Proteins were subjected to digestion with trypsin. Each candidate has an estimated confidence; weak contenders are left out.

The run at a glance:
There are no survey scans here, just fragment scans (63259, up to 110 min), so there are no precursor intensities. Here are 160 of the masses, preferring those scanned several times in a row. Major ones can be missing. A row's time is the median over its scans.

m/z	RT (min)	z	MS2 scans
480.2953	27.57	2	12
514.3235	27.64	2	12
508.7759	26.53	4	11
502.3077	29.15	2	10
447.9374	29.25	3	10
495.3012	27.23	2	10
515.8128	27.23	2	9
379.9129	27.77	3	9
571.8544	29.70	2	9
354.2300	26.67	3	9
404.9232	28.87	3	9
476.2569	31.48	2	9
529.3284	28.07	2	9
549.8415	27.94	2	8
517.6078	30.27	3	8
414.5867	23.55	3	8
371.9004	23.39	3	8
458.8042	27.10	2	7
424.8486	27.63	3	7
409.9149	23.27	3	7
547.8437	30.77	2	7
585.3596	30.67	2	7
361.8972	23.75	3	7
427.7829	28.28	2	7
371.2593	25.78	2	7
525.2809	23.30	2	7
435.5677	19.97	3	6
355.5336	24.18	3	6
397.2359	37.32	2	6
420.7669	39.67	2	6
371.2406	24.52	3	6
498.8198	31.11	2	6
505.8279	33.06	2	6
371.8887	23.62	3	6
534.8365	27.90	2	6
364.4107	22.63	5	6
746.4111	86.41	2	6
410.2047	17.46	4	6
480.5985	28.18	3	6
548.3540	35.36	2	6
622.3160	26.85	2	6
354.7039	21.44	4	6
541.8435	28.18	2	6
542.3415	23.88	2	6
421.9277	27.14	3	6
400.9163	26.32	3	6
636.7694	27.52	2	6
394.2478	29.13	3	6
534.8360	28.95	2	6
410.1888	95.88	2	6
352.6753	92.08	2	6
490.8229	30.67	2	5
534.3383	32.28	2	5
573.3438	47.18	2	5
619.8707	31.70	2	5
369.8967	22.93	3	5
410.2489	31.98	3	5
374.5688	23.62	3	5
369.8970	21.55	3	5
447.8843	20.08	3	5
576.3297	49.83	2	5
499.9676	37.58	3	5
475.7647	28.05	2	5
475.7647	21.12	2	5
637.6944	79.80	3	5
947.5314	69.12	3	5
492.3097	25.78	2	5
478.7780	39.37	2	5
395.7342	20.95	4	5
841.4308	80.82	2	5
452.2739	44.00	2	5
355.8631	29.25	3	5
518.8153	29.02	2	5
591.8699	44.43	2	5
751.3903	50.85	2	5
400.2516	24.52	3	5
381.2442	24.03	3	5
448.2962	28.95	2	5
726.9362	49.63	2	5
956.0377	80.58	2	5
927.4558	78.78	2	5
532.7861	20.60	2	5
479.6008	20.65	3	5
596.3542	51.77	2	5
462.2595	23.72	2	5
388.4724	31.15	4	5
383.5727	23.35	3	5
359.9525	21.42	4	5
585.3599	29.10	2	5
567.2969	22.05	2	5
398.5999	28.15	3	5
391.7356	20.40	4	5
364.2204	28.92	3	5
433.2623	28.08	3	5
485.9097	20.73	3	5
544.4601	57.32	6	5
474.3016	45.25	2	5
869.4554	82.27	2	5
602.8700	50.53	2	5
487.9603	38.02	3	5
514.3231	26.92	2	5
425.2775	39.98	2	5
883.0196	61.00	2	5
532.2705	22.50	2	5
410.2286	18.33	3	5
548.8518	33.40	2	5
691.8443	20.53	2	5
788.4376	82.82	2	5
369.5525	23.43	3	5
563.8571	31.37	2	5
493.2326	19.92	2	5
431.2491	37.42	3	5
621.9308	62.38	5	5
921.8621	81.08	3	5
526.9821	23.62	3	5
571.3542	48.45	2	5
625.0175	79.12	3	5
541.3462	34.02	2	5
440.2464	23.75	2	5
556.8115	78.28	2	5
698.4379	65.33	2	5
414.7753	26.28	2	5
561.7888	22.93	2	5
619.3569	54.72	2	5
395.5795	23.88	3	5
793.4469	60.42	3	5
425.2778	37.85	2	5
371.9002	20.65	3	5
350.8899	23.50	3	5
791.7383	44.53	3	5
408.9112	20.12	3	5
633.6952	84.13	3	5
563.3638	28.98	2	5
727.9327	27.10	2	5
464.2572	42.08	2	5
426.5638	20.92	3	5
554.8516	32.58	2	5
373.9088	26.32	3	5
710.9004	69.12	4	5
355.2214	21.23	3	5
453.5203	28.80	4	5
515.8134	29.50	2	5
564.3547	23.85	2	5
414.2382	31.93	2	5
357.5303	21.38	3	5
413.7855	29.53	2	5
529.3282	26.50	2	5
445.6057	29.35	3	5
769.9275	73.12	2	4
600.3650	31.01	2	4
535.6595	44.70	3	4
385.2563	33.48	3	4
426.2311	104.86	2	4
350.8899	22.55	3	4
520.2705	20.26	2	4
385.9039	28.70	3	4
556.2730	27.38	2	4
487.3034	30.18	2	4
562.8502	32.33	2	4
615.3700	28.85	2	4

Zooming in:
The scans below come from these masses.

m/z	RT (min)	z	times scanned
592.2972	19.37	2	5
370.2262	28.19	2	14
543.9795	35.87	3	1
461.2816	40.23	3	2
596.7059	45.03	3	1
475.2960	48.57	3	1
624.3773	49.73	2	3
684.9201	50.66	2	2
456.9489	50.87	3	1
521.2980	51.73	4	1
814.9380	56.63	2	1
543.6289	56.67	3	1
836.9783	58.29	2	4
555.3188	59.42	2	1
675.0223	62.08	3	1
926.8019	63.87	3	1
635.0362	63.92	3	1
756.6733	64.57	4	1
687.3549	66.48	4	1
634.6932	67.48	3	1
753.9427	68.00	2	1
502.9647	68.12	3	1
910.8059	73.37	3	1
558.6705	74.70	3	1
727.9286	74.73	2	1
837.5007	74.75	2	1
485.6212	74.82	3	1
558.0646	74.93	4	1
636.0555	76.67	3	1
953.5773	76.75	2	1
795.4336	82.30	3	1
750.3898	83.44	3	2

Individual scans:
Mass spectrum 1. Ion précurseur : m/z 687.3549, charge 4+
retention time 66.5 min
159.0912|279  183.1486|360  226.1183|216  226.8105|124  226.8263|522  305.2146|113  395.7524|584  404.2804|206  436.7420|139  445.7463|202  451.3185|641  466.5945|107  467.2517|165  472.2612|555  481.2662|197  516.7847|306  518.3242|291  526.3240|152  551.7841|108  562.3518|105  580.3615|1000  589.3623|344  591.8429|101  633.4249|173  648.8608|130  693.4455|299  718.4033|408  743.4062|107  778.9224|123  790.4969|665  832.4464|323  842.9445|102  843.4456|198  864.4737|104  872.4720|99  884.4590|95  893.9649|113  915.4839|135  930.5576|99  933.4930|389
Peak assignments: y1 +K[+304.2071] 451.3185, y2 +E 580.3615, y3 +I 693.4455, y4 +P 790.4969, y4++ 395.7524, b1 +[+304.2071]-V 404.2804, b2 +N 518.3242, b3 +A 589.3623, b4 +E 718.4033, b5 +N 832.4464, b6 +T 933.4930, y2-H2O 562.3518, y6-H2O 930.5576, b6-H2O 915.4839, int. PQ 226.1183, imm(W) 159.0912, intact tag 305.2146
Sequence: [+304.2071]-VNAENTWM[+15.9949]SGPQYGTPIEK[+304.2071]
Confidence: 99%
Also possible: none close

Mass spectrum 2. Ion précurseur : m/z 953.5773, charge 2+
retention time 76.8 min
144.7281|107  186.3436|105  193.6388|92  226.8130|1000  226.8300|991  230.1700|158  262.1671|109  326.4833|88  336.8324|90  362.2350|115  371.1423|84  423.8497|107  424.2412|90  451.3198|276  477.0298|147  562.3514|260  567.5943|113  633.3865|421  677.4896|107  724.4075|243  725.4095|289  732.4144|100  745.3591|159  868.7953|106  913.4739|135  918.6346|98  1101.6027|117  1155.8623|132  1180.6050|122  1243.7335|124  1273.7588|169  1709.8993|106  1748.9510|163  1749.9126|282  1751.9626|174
Peak assignments: y1 +K[+304.2071] 451.3198, y3 +LI 677.4896, y5 +LQ 918.6346, y8 +PEE 1273.7588, b1 +[+304.2071]-G 362.2350, b3 +TV 562.3514, b4 +A 633.3865, b8 1101.6027
Sequence: [+304.2071]-GTVAPEELQLIK[+304.2071]
Confidence: 99%
Also possible: none close

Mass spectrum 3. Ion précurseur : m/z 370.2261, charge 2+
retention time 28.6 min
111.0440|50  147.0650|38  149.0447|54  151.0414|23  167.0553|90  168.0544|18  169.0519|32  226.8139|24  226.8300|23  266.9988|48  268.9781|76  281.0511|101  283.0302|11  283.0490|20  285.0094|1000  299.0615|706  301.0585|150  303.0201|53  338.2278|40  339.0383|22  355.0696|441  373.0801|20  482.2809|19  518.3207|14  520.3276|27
Peak assignments: no assignments
Sequence: none found

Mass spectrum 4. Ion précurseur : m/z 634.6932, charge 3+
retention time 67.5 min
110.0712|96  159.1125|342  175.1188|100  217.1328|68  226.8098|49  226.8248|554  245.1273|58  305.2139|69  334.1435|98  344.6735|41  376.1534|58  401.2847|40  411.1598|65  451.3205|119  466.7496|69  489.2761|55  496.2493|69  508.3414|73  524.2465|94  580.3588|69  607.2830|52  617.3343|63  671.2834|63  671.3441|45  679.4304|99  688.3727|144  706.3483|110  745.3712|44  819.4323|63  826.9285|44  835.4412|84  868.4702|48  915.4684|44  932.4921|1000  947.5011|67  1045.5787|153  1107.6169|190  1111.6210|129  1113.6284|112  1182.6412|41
Peak assignments: no assignments
Sequence: no confident match

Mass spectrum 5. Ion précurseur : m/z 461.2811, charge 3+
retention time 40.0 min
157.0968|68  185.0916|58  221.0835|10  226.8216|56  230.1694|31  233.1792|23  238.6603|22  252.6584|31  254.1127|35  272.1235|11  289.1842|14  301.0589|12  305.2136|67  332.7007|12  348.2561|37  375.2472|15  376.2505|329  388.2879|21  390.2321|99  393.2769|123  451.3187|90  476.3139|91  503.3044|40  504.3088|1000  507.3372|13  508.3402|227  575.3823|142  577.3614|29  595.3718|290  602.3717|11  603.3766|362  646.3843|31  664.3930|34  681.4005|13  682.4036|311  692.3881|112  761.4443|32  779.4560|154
Peak assignments: y1 +K[+304.2071] 451.3187, y2 +G 508.3402, y3 +S 595.3718, y4 +S 682.4036, y5 +P 779.4560, y5++ 390.2321, b1 +[+304.2071]-A 376.2505, b2 +Q 504.3088, b3 +V 603.3766, y3-H2O 577.3614, y3-H2O++ 289.1842, y4-H2O 664.3930, y4-H2O++ 332.7007, y5-H2O 761.4443, a1 348.2561, a2 476.3139, a3 575.3823, int. PS-CO 157.0968, int. PS 185.0916, int. PSS-H2O 254.1127, int. PSS 272.1235, intact tag 305.2136
Sequence: [+304.2071]-AQVPSSGK[+304.2071]
Confidence: 99%
Also possible: none close

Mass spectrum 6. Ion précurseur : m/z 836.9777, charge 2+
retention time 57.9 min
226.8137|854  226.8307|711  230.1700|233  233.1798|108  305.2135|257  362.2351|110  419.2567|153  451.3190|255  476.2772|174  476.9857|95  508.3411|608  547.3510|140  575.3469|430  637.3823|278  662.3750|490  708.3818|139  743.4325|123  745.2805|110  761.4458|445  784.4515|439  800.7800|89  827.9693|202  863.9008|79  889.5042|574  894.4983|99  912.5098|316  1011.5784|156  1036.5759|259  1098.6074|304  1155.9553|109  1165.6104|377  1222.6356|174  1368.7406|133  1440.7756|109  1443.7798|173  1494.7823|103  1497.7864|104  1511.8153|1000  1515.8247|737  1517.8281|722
Peak assignments: y1 +K[+304.2071] 451.3190, y2 +G 508.3411, y3 +E 637.3823, y4 +F 784.4515, y5 +Q 912.5098, y6 +V 1011.5784, y7 +S 1098.6074, b1 +[+304.2071]-G 362.2351, b2 +G 419.2567, b3 +G 476.2772, b4 +V 575.3469, b5 +S 662.3750, b6 +V 761.4458, b7 +Q 889.5042, b8 +F 1036.5759, b9 +E 1165.6104, b10 +G 1222.6356, y5-H2O 894.4983, b6-H2O 743.4325, a4 547.3510, parent-H2O++ 827.9693, intact tag 305.2135
Sequence: [+304.2071]-GGGVSVQFEGK[+304.2071]
Confidence: 99%
Also possible: none close

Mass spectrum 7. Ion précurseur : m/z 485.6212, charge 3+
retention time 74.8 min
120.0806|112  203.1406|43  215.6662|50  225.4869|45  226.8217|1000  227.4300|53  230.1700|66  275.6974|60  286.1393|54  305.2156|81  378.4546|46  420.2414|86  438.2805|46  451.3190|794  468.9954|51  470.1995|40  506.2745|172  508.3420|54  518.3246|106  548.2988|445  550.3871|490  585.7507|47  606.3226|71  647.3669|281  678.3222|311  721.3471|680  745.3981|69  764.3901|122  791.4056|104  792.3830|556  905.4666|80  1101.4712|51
Peak assignments: y1 +K[+304.2071] 451.3190, y2 +V 550.3871, y2++ 275.6974, b1 +[+304.2071]-D 420.2414, b2 +W 606.3226, b3 +D 721.3471, b4 +A 792.3830, b5 +L 905.4666, a4 764.3901, intact tag 305.2156
Sequence: [+304.2071]-DWDALVK[+304.2071]
Confidence: 99%
Also possible: none close

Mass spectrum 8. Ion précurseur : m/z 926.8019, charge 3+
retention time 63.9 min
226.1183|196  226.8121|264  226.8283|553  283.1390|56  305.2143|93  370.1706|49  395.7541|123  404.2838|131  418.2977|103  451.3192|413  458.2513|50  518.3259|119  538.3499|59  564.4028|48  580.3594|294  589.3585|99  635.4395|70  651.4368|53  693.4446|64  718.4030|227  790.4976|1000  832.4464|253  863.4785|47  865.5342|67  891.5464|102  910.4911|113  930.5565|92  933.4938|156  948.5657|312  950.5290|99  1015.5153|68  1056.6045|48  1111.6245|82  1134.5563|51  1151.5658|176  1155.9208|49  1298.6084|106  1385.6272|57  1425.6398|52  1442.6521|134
Relative to scan 1, the neutral mass is about 31.99 Da heavier. Recurring here: scan 1's b4, b5, b6, y1, y2, y3, y4 and y4++.
Peak assignments: y1 +K[+304.2071] 451.3192, y2 +E 580.3594, y3 +I 693.4446, y4 +P 790.4976, y4++ 395.7541, y5 +T 891.5464, y6 +G 948.5657, y7 +Y 1111.6245, b1 +[+304.2071]-V 404.2838, b2 +N 518.3259, b3 +A 589.3585, b4 +E 718.4030, b5 +N 832.4464, b6 +T 933.4938, b7 +W[+31.9898] 1151.5658, b8 +M[+15.9949] 1298.6084, b9 +S 1385.6272, b10 +G 1442.6521, y6-H2O 930.5565, int. PQ 226.1183, int. GPQ 283.1390, int. SGPQ 370.1706, intact tag 305.2143
Sequence: [+304.2071]-VNAENTW[+31.9898]M[+15.9949]SGPQYGTPIEK[+304.2071]
Confidence: 90%
Also possible: none close

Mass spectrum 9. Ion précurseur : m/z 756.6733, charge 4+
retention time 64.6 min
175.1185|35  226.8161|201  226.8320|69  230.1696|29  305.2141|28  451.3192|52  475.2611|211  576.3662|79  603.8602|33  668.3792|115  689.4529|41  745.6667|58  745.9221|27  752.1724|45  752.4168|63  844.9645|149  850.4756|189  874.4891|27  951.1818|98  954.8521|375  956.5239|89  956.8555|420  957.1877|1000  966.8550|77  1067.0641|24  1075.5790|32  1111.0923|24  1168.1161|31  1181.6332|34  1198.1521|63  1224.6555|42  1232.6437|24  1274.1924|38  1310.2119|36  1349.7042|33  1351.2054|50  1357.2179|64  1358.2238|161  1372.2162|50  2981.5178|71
Peak assignments: y1 +R 175.1185, y4 +AQT 475.2611, y8++ 603.8602, y9++ +E 668.3792, y17++ 1075.5790, y18++ +A 1111.0923, y19++ +N 1168.1161, y20++ +I 1224.6555, y21++ +V 1274.1924, b3 +[+304.2071]-TAV 576.3662, b4 +I 689.4529, b14++ 844.9645, b19+++ 850.4756, y17-NH3++ 1067.0641, parent-H2O++++ 752.1724, parent-NH3++++ 752.4168, intact tag 305.2141
Sequence: [+304.2071]-TAVINAASGRQTVDEALK[+304.2071]DAQTR
Confidence: 90%
Also possible: none close

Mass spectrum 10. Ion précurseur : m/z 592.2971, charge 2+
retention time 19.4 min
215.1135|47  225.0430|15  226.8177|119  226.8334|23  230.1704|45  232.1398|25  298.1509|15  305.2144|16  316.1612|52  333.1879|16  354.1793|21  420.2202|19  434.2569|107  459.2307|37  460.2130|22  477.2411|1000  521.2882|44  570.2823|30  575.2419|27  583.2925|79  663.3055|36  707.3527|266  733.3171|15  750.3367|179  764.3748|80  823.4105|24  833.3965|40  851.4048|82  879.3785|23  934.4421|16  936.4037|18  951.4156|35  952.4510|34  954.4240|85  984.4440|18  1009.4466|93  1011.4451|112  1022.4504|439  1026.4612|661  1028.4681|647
Peak assignments: y2 +GR 232.1398, y3 +T 333.1879, y4 +S 420.2202, y5 +G 477.2411, y7 +AD 663.3055, y8 +S 750.3367, b1 +[+304.2071]-E 434.2569, b2 +S 521.2882, b4 +AD 707.3527, b5 +G 764.3748, b6 +S 851.4048, b7 +T 952.4510, y2-NH3 215.1135, y3-NH3 316.1612, y5-H2O 459.2307, y5-NH3 460.2130, y6-NH3 575.2419, y8-NH3 733.3171, b6-H2O 833.3965, b7-H2O 934.4421, a6 823.4105, parent-H2O++ 583.2925, intact tag 305.2144
Sequence: [+304.2071]-ESADGSTGR
Confidence: 99%
Also possible: none close

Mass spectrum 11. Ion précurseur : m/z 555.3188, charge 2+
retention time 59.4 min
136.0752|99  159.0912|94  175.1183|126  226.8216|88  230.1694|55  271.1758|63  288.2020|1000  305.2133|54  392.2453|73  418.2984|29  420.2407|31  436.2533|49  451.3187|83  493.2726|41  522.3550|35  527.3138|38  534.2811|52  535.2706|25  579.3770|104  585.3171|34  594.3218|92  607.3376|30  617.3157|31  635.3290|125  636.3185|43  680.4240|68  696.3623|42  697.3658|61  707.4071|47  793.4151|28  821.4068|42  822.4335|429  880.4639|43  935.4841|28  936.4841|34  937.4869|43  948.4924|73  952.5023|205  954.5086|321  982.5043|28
Peak assignments: y1 +R 175.1183, y2 +L 288.2020, b1 +[+304.2071]-M 436.2533, b2 +G 493.2726, b3 +T 594.3218, b4 +I 707.4071, b5 +D 822.4335, y2-NH3 271.1758, intact tag 305.2133
Sequence: [+304.2071]-MGTIDLR
Confidence: 99%
Also possible: none close
Probable second peptide in the scan: [+304.2071]-DNTWYTGAK[+304.2071] (3+, m/z 555.30): y1 451.3187, y2 522.3550, b2 534.2811, y3 579.3770, b3 635.3290, y4 680.4240, b4 821.4068

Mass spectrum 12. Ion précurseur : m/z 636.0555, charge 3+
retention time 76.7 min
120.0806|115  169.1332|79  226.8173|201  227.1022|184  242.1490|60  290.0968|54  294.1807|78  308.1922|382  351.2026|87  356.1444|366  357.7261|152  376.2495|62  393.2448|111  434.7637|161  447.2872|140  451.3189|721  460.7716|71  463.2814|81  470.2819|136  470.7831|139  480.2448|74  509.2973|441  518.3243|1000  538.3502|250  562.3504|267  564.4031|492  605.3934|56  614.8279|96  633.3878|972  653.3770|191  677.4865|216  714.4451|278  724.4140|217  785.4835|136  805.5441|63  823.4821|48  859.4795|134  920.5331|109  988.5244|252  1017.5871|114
The same neutral mass as scan 2, in a different charge state and at about the same time. Recurring here: that scan's b3, b4, y1 and y3.
Peak assignments: y1 +K[+304.2071] 451.3189, y2 +I 564.4031, y3 +L 677.4865, y4 +Q 805.5441, b2 +[+304.2071]-GT 463.2814, b3 +V 562.3504, b4 +A 633.3878, b6 +PE 859.4795, b7 +E 988.5244, a4 605.3934, int. PEE 356.1444
Sequence: [+304.2071]-GTVAPEELQLIK[+304.2071]
Confidence: 99%
Also possible: none close

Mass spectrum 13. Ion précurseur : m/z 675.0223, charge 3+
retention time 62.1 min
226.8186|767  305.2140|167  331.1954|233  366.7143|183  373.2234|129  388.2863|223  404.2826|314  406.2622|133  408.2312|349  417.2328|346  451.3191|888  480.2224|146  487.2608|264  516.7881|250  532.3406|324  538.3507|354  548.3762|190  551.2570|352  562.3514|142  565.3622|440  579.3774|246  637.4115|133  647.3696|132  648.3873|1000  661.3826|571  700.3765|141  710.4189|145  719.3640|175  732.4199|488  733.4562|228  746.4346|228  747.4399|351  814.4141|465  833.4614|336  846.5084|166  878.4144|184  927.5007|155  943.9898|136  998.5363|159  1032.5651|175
Peak assignments: y4 480.2224, y5 +A 551.2570, y8 +NNV 878.4144, b1 +[+304.2071]-V 404.2826, b2 +Q 532.3406, b3 +E 661.3826, b4 +A 732.4199, b5 +T 833.4614, b7 +QA 1032.5651, y5-CH4SO 487.2608, y7-CH4SO 700.3765, y8-CH4SO 814.4141, y9-CH4SO 927.5007, y10-CH4SO 998.5363, intact tag 305.2140
Sequence: [+304.2071]-VQEATQAINNVAGTM[+15.9949]R
Confidence: 99%
Also possible: none close

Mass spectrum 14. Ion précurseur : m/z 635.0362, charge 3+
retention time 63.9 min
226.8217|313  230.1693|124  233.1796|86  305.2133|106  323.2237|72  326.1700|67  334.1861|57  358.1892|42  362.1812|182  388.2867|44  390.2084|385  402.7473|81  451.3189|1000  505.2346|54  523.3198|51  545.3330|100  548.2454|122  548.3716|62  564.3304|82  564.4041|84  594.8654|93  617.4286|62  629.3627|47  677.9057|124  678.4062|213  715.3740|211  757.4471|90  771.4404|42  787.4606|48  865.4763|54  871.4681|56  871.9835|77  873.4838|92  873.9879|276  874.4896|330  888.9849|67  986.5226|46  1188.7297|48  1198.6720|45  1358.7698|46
Peak assignments: y4 390.2084, y5 +D 505.2346, y7 +PL 715.3740, y7++ 358.1892, y10 +ATV 986.5226, b4++ 402.7473, b7++ +IAT 545.3330, b8 +V 1188.7297, b8++ 594.8654, b11++ +PLD 757.4471, b4-NH3 787.4606, parent-NH3+++ 629.3627, int. PLD 326.1700, intact tag 305.2133
Sequence: [+304.2071]-TRLEIATVPLDSGAR
Confidence: 85%
Also possible: other, probability 15%

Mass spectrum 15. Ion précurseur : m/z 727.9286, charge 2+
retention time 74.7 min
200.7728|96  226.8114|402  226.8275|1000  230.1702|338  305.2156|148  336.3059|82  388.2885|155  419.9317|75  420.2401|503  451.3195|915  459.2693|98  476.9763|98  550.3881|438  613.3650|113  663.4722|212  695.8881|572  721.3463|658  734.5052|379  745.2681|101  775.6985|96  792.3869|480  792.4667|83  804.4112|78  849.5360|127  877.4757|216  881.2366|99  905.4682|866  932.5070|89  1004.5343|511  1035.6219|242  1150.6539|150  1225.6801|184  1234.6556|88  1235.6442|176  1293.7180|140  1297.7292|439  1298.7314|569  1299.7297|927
The same neutral mass as scan 7, in a different charge state and at about the same time. Recurring here: scan 7's b1, b3, b4, b5, y1 and y2.
Peak assignments: y1 +K[+304.2071] 451.3195, y2 +V 550.3881, y3 +L 663.4722, y4 +A 734.5052, y5 +D 849.5360, y6 +W 1035.6219, b1 +[+304.2071]-D 420.2401, b3 +WD 721.3463, b4 +A 792.3869, b5 +L 905.4682, b6 +V 1004.5343, a5 877.4757, intact tag 305.2156
Sequence: [+304.2071]-DWDALVK[+304.2071]
Confidence: 99%
Also possible: none close

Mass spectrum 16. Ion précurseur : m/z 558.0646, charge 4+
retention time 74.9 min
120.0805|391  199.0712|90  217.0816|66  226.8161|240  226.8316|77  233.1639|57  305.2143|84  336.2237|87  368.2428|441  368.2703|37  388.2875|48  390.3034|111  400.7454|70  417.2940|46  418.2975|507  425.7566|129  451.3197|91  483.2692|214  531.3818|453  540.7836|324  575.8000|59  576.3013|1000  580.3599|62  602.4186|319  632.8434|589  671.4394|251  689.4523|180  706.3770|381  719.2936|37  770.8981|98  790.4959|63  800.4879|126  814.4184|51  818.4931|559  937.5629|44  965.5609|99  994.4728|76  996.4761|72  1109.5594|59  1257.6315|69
Peak assignments: y1 +K[+304.2071] 451.3197, y3++ +QR 368.2428, y4++ +D 425.7566, y5++ +D 483.2692, y6++ +D 540.7836, y7++ +A 576.3013, y8++ +L 632.8434, y9++ +F 706.3770, y10++ +E 770.8981, y11++ +S 814.4184, b1 +[+304.2071]-I 418.2975, b2 +I 531.3818, b3 +A 602.4186, b4 +S 689.4523, b5 +E 818.4931, b6 +F 965.5609, b4-H2O 671.4394, b5-H2O 800.4879, a1 390.3034, a5 790.4959, a6 937.5629, int. SE-H2O 199.0712, int. SE 217.0816, imm(F) 120.0805, intact tag 305.2143
Sequence: [+304.2071]-IIASEFLADDDQRK[+304.2071]
Confidence: 99%
Also possible: none close

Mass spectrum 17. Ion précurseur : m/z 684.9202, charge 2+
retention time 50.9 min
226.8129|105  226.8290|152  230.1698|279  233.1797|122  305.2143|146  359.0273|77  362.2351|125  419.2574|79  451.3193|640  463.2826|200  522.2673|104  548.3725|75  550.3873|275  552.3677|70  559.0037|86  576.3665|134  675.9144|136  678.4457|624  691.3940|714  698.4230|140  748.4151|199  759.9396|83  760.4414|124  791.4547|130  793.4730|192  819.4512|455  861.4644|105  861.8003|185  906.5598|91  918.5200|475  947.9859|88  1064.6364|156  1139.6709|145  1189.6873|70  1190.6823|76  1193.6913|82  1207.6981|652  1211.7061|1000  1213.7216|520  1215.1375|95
Peak assignments: y1 +K[+304.2071] 451.3193, y2 +V 550.3873, y4 +GA 678.4457, y5 +D 793.4730, y6 +L 906.5598, b1 +[+304.2071]-G 362.2351, b2 +T 463.2826, b3 +L 576.3665, b4 +D 691.3940, b5 +G 748.4151, b6 +A 819.4512, b7 +V 918.5200, a3 548.3725, a6 791.4547, parent-H2O++ 675.9144, intact tag 305.2143
Sequence: [+304.2071]-GTLDGAVK[+304.2071]
Confidence: 99%
Also possible: none close

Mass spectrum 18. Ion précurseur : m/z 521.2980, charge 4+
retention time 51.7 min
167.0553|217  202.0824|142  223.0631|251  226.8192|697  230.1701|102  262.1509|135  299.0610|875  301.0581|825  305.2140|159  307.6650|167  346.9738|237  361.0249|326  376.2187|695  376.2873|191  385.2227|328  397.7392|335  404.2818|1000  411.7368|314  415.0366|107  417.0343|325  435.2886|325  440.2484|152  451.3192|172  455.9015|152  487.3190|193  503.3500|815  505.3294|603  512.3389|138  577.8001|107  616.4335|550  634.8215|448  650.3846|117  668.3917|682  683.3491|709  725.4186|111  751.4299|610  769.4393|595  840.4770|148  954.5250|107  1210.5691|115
Peak assignments: y2 +SR 262.1509, y7++ 577.8001, y8++ +N 634.8215, y9++ +P 683.3491, y9+++ 455.9015, b1 +[+304.2071]-V 404.2818, b2 +V 503.3500, b3 +L 616.4335, b12++ 954.5250, a1 376.2873, intact tag 305.2140
Sequence: [+304.2071]-VVLTPNDDTK[+304.2071]ESR
Confidence: 99%
Also possible: none close

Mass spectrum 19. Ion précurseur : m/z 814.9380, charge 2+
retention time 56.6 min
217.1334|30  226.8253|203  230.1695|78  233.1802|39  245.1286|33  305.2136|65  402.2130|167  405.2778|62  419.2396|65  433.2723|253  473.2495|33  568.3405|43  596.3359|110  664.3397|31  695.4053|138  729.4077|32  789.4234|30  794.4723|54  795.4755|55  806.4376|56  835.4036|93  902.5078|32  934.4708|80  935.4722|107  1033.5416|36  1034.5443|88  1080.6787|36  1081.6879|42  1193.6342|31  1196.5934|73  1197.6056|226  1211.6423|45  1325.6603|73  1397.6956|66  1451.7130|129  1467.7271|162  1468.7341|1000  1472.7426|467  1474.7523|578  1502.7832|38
Peak assignments: y3 +PFR 419.2396, y6 +SSA 664.3397, y8 +GN 835.4036, y9 +V 934.4708, y10 +V 1033.5416, y11 +Y 1196.5934, b1 +[+304.2071]-Q 433.2723, b2 +Y 596.3359, b3 +V 695.4053, b4 +V 794.4723, y3-NH3 402.2130, y4-NH3 473.2495, a1 405.2778, a2 568.3405, intact tag 305.2136, b4 iso1 795.4755
Sequence: [+304.2071]-QYVVGNSSAPFR
Confidence: 99%
Also possible: none close

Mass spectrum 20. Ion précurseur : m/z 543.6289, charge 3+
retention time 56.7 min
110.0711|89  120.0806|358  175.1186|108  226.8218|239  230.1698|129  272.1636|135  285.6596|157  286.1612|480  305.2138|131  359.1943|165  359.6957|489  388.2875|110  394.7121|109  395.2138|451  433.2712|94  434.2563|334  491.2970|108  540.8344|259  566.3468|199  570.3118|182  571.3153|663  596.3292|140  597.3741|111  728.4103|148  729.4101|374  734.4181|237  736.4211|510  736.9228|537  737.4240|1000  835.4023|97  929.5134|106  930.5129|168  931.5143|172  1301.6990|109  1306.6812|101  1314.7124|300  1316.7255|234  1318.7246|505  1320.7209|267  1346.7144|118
The same neutral mass as scan 19, at another charge and at about the same time. Shared peaks include that scan's b1, b2 and y8.
Peak assignments: y1 +R 175.1186, y8 835.4023, b1 +[+304.2071]-Q 433.2712, b2 +Y 596.3292, imm(F) 120.0806, intact tag 305.2138
Sequence: [+304.2071]-QYVVGNSSAPFR
Confidence: 90%
Also possible: none close

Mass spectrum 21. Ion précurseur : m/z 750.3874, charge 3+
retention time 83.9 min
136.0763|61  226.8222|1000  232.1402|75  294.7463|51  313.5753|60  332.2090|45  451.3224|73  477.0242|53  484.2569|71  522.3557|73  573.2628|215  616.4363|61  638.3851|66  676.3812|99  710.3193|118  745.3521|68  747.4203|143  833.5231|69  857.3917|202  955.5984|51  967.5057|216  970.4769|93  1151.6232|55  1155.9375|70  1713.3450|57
Peak assignments: y2 +GR 232.1402, y5 +PED 573.2628, y6 +H 710.3193, y7 +F 857.3917, y8 +I 970.4769, b3 +[+304.2071]-ELE 676.3812, b4 +A 747.4203, b6 +YG 967.5057, b8 +IA 1151.6232, imm(Y) 136.0763
Sequence: [+304.2071]-ELEAYGIAQIFHPEDGR
Confidence: 99%
Also possible: none close

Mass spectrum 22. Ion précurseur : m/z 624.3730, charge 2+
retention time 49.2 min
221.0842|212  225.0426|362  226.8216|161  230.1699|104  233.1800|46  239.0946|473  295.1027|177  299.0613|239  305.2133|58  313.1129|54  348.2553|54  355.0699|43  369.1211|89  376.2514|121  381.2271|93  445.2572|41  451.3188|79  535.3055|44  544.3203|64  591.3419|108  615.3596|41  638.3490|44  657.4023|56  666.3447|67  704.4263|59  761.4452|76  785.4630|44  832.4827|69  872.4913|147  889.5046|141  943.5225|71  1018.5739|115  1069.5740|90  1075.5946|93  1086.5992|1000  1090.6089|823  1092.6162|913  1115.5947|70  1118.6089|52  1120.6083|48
Peak assignments: y6 544.3203, y7 +L 657.4023, y8 +Q 785.4630, y9 +S 872.4913, b1 +[+304.2071]-A 376.2514, b3 +SQ 591.3419, b4 +L 704.4263, b5 +G 761.4452, b6 +A 832.4827, b7 +G 889.5046, a1 348.2553, intact tag 305.2133
Sequence: [+304.2071]-ASQLGAGLAR
Confidence: 90%
Also possible: none close

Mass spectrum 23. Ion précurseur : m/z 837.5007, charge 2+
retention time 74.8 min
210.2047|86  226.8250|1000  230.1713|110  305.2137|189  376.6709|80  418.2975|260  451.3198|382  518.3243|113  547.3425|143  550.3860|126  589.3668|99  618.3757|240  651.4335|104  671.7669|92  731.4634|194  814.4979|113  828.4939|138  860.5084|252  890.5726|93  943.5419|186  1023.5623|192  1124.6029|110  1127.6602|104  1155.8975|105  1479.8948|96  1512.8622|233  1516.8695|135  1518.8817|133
Peak assignments: y1 +K[+304.2071] 451.3198, y2 +V 550.3860, y3 +T 651.4335, y4 +Y 814.4979, y5 +E 943.5419, y7 +AI 1127.6602, b1 +[+304.2071]-I 418.2975, b2 +E 547.3425, b3 +A 618.3757, b4 +I 731.4634, b5 +E 860.5084, b6 +Y 1023.5623, b7 +T 1124.6029, parent-H2O++ 828.4939, intact tag 305.2137
Sequence: [+304.2071]-IEAIEYTVK[+304.2071]
Confidence: 99%
Also possible: none close

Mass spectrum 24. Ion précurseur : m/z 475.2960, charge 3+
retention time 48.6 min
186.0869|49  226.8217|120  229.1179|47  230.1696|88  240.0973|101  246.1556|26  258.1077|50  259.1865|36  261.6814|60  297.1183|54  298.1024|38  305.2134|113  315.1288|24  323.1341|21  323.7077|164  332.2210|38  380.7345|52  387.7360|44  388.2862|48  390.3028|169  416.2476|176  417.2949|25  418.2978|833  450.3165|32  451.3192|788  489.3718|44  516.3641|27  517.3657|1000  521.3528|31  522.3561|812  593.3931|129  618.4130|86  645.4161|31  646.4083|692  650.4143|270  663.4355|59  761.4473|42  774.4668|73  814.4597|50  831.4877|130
Peak assignments: y1 +K[+304.2071] 451.3192, y2 +A 522.3561, y2++ 261.6814, y3 +A 593.3931, y4 +G 650.4143, b1 +[+304.2071]-I 418.2978, b2 +V 517.3657, b3 +E 646.4083, b4 +Q 774.4668, b5 +G 831.4877, y5-NH3 761.4473, b5-NH3 814.4597, a1 390.3028, a2 489.3718, a3 618.4130, int. QG 186.0869, int. VE 229.1179, int. EQ-H2O 240.0973, int. EQ 258.1077, int. EQG-H2O 297.1183, int. EQG 315.1288, intact tag 305.2134
Sequence: [+304.2071]-IVEQGAAK[+304.2071]
Confidence: 99%
Also possible: none close

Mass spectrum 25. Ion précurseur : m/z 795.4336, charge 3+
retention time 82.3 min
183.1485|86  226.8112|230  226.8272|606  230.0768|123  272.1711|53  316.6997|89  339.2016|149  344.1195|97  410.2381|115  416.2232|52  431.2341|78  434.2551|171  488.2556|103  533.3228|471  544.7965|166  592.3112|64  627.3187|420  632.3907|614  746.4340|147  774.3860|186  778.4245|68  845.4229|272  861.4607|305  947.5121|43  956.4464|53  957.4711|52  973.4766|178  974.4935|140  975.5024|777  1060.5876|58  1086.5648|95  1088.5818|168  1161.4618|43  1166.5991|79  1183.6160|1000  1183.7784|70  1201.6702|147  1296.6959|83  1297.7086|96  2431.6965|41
Peak assignments: y2 +PR 272.1711, y4 +GS 416.2232, y6 +PN 627.3187, y7 +F 774.3860, y8 +A 845.4229, y9 +Q 973.4766, y10 +L 1086.5648, y11 +P 1183.6160, y11++ 592.3112, y12 +L 1296.6959, b1 +[+304.2071]-E 434.2551, b2 +V 533.3228, b3 +V 632.3907, b4 +N 746.4340, b5 +D 861.4607, b6 +N 975.5024, b7 +I 1088.5818, b8 +L 1201.6702, y9-NH3 956.4464, y11-NH3 1166.5991, a6 947.5121, a7 1060.5876, int. ND 230.0768, int. PLQ 339.2016, int. NDN 344.1195, int. PLQA 410.2381, y12 iso1 1297.7086
Sequence: [+304.2071]-EVVNDNILPLQAFPNGSPR
Confidence: 99%
Also possible: none close

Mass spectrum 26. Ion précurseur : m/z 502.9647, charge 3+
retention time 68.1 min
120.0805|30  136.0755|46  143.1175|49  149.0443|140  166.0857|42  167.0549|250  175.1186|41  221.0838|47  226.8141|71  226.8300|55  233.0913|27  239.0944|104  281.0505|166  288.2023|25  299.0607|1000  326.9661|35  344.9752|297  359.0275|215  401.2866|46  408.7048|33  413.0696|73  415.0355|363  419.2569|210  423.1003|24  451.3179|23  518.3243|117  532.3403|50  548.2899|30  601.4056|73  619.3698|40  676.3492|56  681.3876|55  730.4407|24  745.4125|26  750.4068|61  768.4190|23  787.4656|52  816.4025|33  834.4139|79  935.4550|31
Peak assignments: y1 +R 175.1186, y2 +L 288.2023, y3 +L 401.2866, y5 +SI 601.4056, y6 +E 730.4407, y7 +G 787.4656, b2 +[+304.2071]-GG 419.2569, b3 +I 532.3403, b4 +S 619.3698
Sequence: [+304.2071]-GGISTGESILLR
Confidence: 90%
Also possible: none close

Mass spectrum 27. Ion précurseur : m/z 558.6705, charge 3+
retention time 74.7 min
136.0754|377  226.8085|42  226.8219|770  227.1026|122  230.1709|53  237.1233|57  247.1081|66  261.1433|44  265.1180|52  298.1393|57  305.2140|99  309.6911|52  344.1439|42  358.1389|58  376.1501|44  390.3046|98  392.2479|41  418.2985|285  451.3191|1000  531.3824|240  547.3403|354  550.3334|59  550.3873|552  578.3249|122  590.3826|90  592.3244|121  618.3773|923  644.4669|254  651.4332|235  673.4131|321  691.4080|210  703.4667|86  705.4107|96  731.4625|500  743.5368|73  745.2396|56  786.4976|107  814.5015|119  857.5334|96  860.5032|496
Same neutral mass as scan 23, in a different charge state and at about the same time. The peaks in common include scan 23's b2, b3, b4, b5, y1, y2, y3 and y4.
Peak assignments: y1 +K[+304.2071] 451.3191, y2 +V 550.3873, y3 +T 651.4332, y4 +Y 814.5015, b1 +[+304.2071]-I 418.2985, b2 +E 547.3403, b3 +A 618.3773, b4 +I 731.4625, b5 +E 860.5032, a1 390.3046, a3 590.3826, a4 703.4667, int. YT-CO 237.1233, int. YT-H2O 247.1081, int. YT 265.1180, imm(Y) 136.0754, intact tag 305.2140
Sequence: [+304.2071]-IEAIEYTVK[+304.2071]
Confidence: 99%
Also possible: none close

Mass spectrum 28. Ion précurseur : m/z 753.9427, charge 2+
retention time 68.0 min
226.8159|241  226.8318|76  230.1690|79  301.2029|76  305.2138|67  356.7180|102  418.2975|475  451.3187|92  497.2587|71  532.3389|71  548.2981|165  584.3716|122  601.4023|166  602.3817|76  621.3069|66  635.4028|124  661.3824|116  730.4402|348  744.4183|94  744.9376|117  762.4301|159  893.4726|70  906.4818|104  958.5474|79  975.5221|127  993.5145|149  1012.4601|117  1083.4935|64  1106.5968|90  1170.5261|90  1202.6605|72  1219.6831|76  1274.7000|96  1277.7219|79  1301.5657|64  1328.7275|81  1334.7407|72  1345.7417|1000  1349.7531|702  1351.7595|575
The same neutral mass as scan 26, in a different charge state and at about the same time. The peaks in common include that scan's b3, y5 and y6.
Peak assignments: y5 601.4023, y6 +E 730.4402, b3 +[+304.2071]-GGI 532.3389, b7 906.4818, b8 +S 993.5145, b9 +I 1106.5968, b10 +L 1219.6831, y5-NH3 584.3716, y6-H2O++ 356.7180, parent-H2O++ 744.9376, intact tag 305.2138
Sequence: [+304.2071]-GGISTGESILLR
Confidence: 99%
Also possible: none close
Probable second peptide in the scan: [+304.2071]-LPSQVEMSANNYNNFAR (3+, m/z 753.71): b3 602.3817, y5 621.3069, b6 958.5474, y8 1012.4601, y9 1083.4935, y10 1170.5261, y11 1301.5657

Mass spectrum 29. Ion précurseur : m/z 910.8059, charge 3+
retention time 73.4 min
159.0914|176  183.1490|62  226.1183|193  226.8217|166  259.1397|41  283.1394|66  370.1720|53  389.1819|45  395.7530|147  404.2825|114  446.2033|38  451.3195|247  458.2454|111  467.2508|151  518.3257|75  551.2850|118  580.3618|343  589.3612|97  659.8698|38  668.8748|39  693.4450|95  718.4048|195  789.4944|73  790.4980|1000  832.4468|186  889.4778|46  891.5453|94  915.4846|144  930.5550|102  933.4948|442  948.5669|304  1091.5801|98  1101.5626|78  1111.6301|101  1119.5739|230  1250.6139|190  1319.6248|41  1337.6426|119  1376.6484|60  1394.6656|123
Relative to scan 1, this peptide measures about 15.99 Da lighter. The peaks in common include that scan's b4, b5, b6, y1, y2, y3, y4 and y4++.
Peak assignments: y1 +K[+304.2071] 451.3195, y2 +E 580.3618, y3 +I 693.4450, y4 +P 790.4980, y4++ 395.7530, y5 +T 891.5453, y6 +G 948.5669, y7 +Y 1111.6301, y9++ +PQ 668.8748, b1 +[+304.2071]-V 404.2825, b2 +N 518.3257, b3 +A 589.3612, b4 +E 718.4048, b5 +N 832.4468, b6 +T 933.4948, b7 +W 1119.5739, b8 +M 1250.6139, b9 +S 1337.6426, b10 +G 1394.6656, y6-H2O 930.5550, y9-H2O++ 659.8698, b6-H2O 915.4846, b7-H2O 1101.5626, b9-H2O 1319.6248, b10-H2O 1376.6484, a7 1091.5801, int. PQ 226.1183, int. GPQ 283.1394, int. SGPQ 370.1720, int. PQY 389.1819, int. GPQY 446.2033, imm(W) 159.0914
Sequence: [+304.2071]-VNAENTWMSGPQYGTPIEK[+304.2071]
Confidence: 99%
Also possible: none close

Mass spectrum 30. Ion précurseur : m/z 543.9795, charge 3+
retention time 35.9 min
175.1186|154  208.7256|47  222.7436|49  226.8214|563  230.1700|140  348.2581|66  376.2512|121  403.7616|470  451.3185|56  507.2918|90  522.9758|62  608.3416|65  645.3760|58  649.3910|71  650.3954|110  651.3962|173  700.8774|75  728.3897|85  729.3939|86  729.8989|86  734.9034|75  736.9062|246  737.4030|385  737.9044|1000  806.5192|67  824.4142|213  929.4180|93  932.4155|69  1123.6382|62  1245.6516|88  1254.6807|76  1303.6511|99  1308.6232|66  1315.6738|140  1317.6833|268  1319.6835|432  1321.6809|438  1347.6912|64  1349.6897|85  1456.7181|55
Peak assignments: y1 +R 175.1186, y4 +AQK[+304.2071] 806.5192, y4++ 403.7616, y7 +TTD 1123.6382, y8 +M 1254.6807, b1 +[+304.2071]-A 376.2512, b2 +M 507.2918, b3 +T 608.3416, b5 +TD 824.4142, a1 348.2581
Sequence: [+304.2071]-AMTTDAQK[+304.2071]R
Confidence: 99%
Also possible: none close

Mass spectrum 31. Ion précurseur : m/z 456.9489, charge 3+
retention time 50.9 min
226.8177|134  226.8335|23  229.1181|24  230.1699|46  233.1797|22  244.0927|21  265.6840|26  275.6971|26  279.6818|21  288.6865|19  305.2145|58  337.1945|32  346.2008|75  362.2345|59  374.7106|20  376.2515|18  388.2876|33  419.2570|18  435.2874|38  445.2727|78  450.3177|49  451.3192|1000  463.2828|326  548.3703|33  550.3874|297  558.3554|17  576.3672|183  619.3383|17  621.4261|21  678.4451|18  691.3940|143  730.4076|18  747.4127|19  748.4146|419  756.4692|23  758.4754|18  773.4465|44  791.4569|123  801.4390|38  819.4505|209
The same neutral mass as scan 17, in a different charge state and at about the same time. The peaks in common include that scan's b2, b3, b4, b5, b6, y1, y2 and y4.
Peak assignments: y1 +K[+304.2071] 451.3192, y2 +V 550.3874, y2++ 275.6971, y3 +A 621.4261, y4 +G 678.4451, b1 +[+304.2071]-G 362.2345, b2 +T 463.2828, b3 +L 576.3672, b4 +D 691.3940, b5 +G 748.4146, b6 +A 819.4505, b2-H2O 445.2727, b3-H2O 558.3554, b5-H2O 730.4076, b6-H2O 801.4390, a2 435.2874, a3 548.3703, a6 791.4569, int. LD 229.1181, int. DGA 244.0927, intact tag 305.2145
Sequence: [+304.2071]-GTLDGAVK[+304.2071]
Confidence: 99%
Also possible: none close

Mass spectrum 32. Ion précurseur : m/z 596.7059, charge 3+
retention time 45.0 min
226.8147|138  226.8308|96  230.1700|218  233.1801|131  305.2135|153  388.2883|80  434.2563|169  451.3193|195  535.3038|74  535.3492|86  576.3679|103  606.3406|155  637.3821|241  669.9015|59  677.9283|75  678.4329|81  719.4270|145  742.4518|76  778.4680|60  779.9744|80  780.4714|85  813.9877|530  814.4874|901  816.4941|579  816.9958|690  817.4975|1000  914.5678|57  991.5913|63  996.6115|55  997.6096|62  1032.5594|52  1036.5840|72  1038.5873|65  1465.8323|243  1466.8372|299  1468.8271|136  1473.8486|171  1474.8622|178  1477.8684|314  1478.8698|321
Peak assignments: y1 +K[+304.2071] 451.3193, y3 +GE 637.3821, y4++ +K[+304.2071] 535.3492, y7++ +TAI 677.9283, b1 +[+304.2071]-E 434.2563, b2 +T 535.3038, b3 +A 606.3406, b4 +I 719.4270, b5++ +K[+304.2071] 576.3679, intact tag 305.2135, y7++ iso1 678.4329
Sequence: [+304.2071]-ETAIK[+304.2071]GEK[+304.2071]
Confidence: 90%
Also possible: none close

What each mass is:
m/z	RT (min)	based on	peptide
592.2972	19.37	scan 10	[+304.2071]-ESADGSTGR
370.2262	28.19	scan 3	unknown
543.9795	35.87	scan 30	[+304.2071]-AMTTDAQK[+304.2071]R
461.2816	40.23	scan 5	[+304.2071]-AQVPSSGK[+304.2071]
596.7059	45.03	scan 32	[+304.2071]-ETAIK[+304.2071]GEK[+304.2071]
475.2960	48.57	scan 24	[+304.2071]-IVEQGAAK[+304.2071]
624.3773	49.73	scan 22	[+304.2071]-ASQLGAGLAR
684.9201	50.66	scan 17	[+304.2071]-GTLDGAVK[+304.2071]
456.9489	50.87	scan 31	[+304.2071]-GTLDGAVK[+304.2071]
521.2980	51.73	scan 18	[+304.2071]-VVLTPNDDTK[+304.2071]ESR
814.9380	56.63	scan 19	[+304.2071]-QYVVGNSSAPFR
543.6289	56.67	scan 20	[+304.2071]-QYVVGNSSAPFR
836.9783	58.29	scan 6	[+304.2071]-GGGVSVQFEGK[+304.2071]
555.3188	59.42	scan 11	[+304.2071]-MGTIDLR
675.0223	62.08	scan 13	[+304.2071]-VQEATQAINNVAGTM[+15.9949]R
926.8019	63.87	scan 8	[+304.2071]-VNAENTW[+31.9898]M[+15.9949]SGPQYGTPIEK[+304.2071]
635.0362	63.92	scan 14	[+304.2071]-TRLEIATVPLDSGAR
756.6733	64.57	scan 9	[+304.2071]-TAVINAASGRQTVDEALK[+304.2071]DAQTR
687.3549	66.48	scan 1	[+304.2071]-VNAENTWM[+15.9949]SGPQYGTPIEK[+304.2071]
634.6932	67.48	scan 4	unknown
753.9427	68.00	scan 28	[+304.2071]-GGISTGESILLR
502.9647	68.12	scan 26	[+304.2071]-GGISTGESILLR
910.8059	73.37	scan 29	[+304.2071]-VNAENTWMSGPQYGTPIEK[+304.2071]
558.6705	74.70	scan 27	[+304.2071]-IEAIEYTVK[+304.2071]
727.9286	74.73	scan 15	[+304.2071]-DWDALVK[+304.2071]
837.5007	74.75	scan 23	[+304.2071]-IEAIEYTVK[+304.2071]
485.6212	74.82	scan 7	[+304.2071]-DWDALVK[+304.2071]
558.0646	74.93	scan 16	[+304.2071]-IIASEFLADDDQRK[+304.2071]
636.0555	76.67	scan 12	[+304.2071]-GTVAPEELQLIK[+304.2071]
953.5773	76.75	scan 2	[+304.2071]-GTVAPEELQLIK[+304.2071]
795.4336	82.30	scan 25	[+304.2071]-EVVNDNILPLQAFPNGSPR
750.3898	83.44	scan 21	[+304.2071]-ELEAYGIAQIFHPEDGR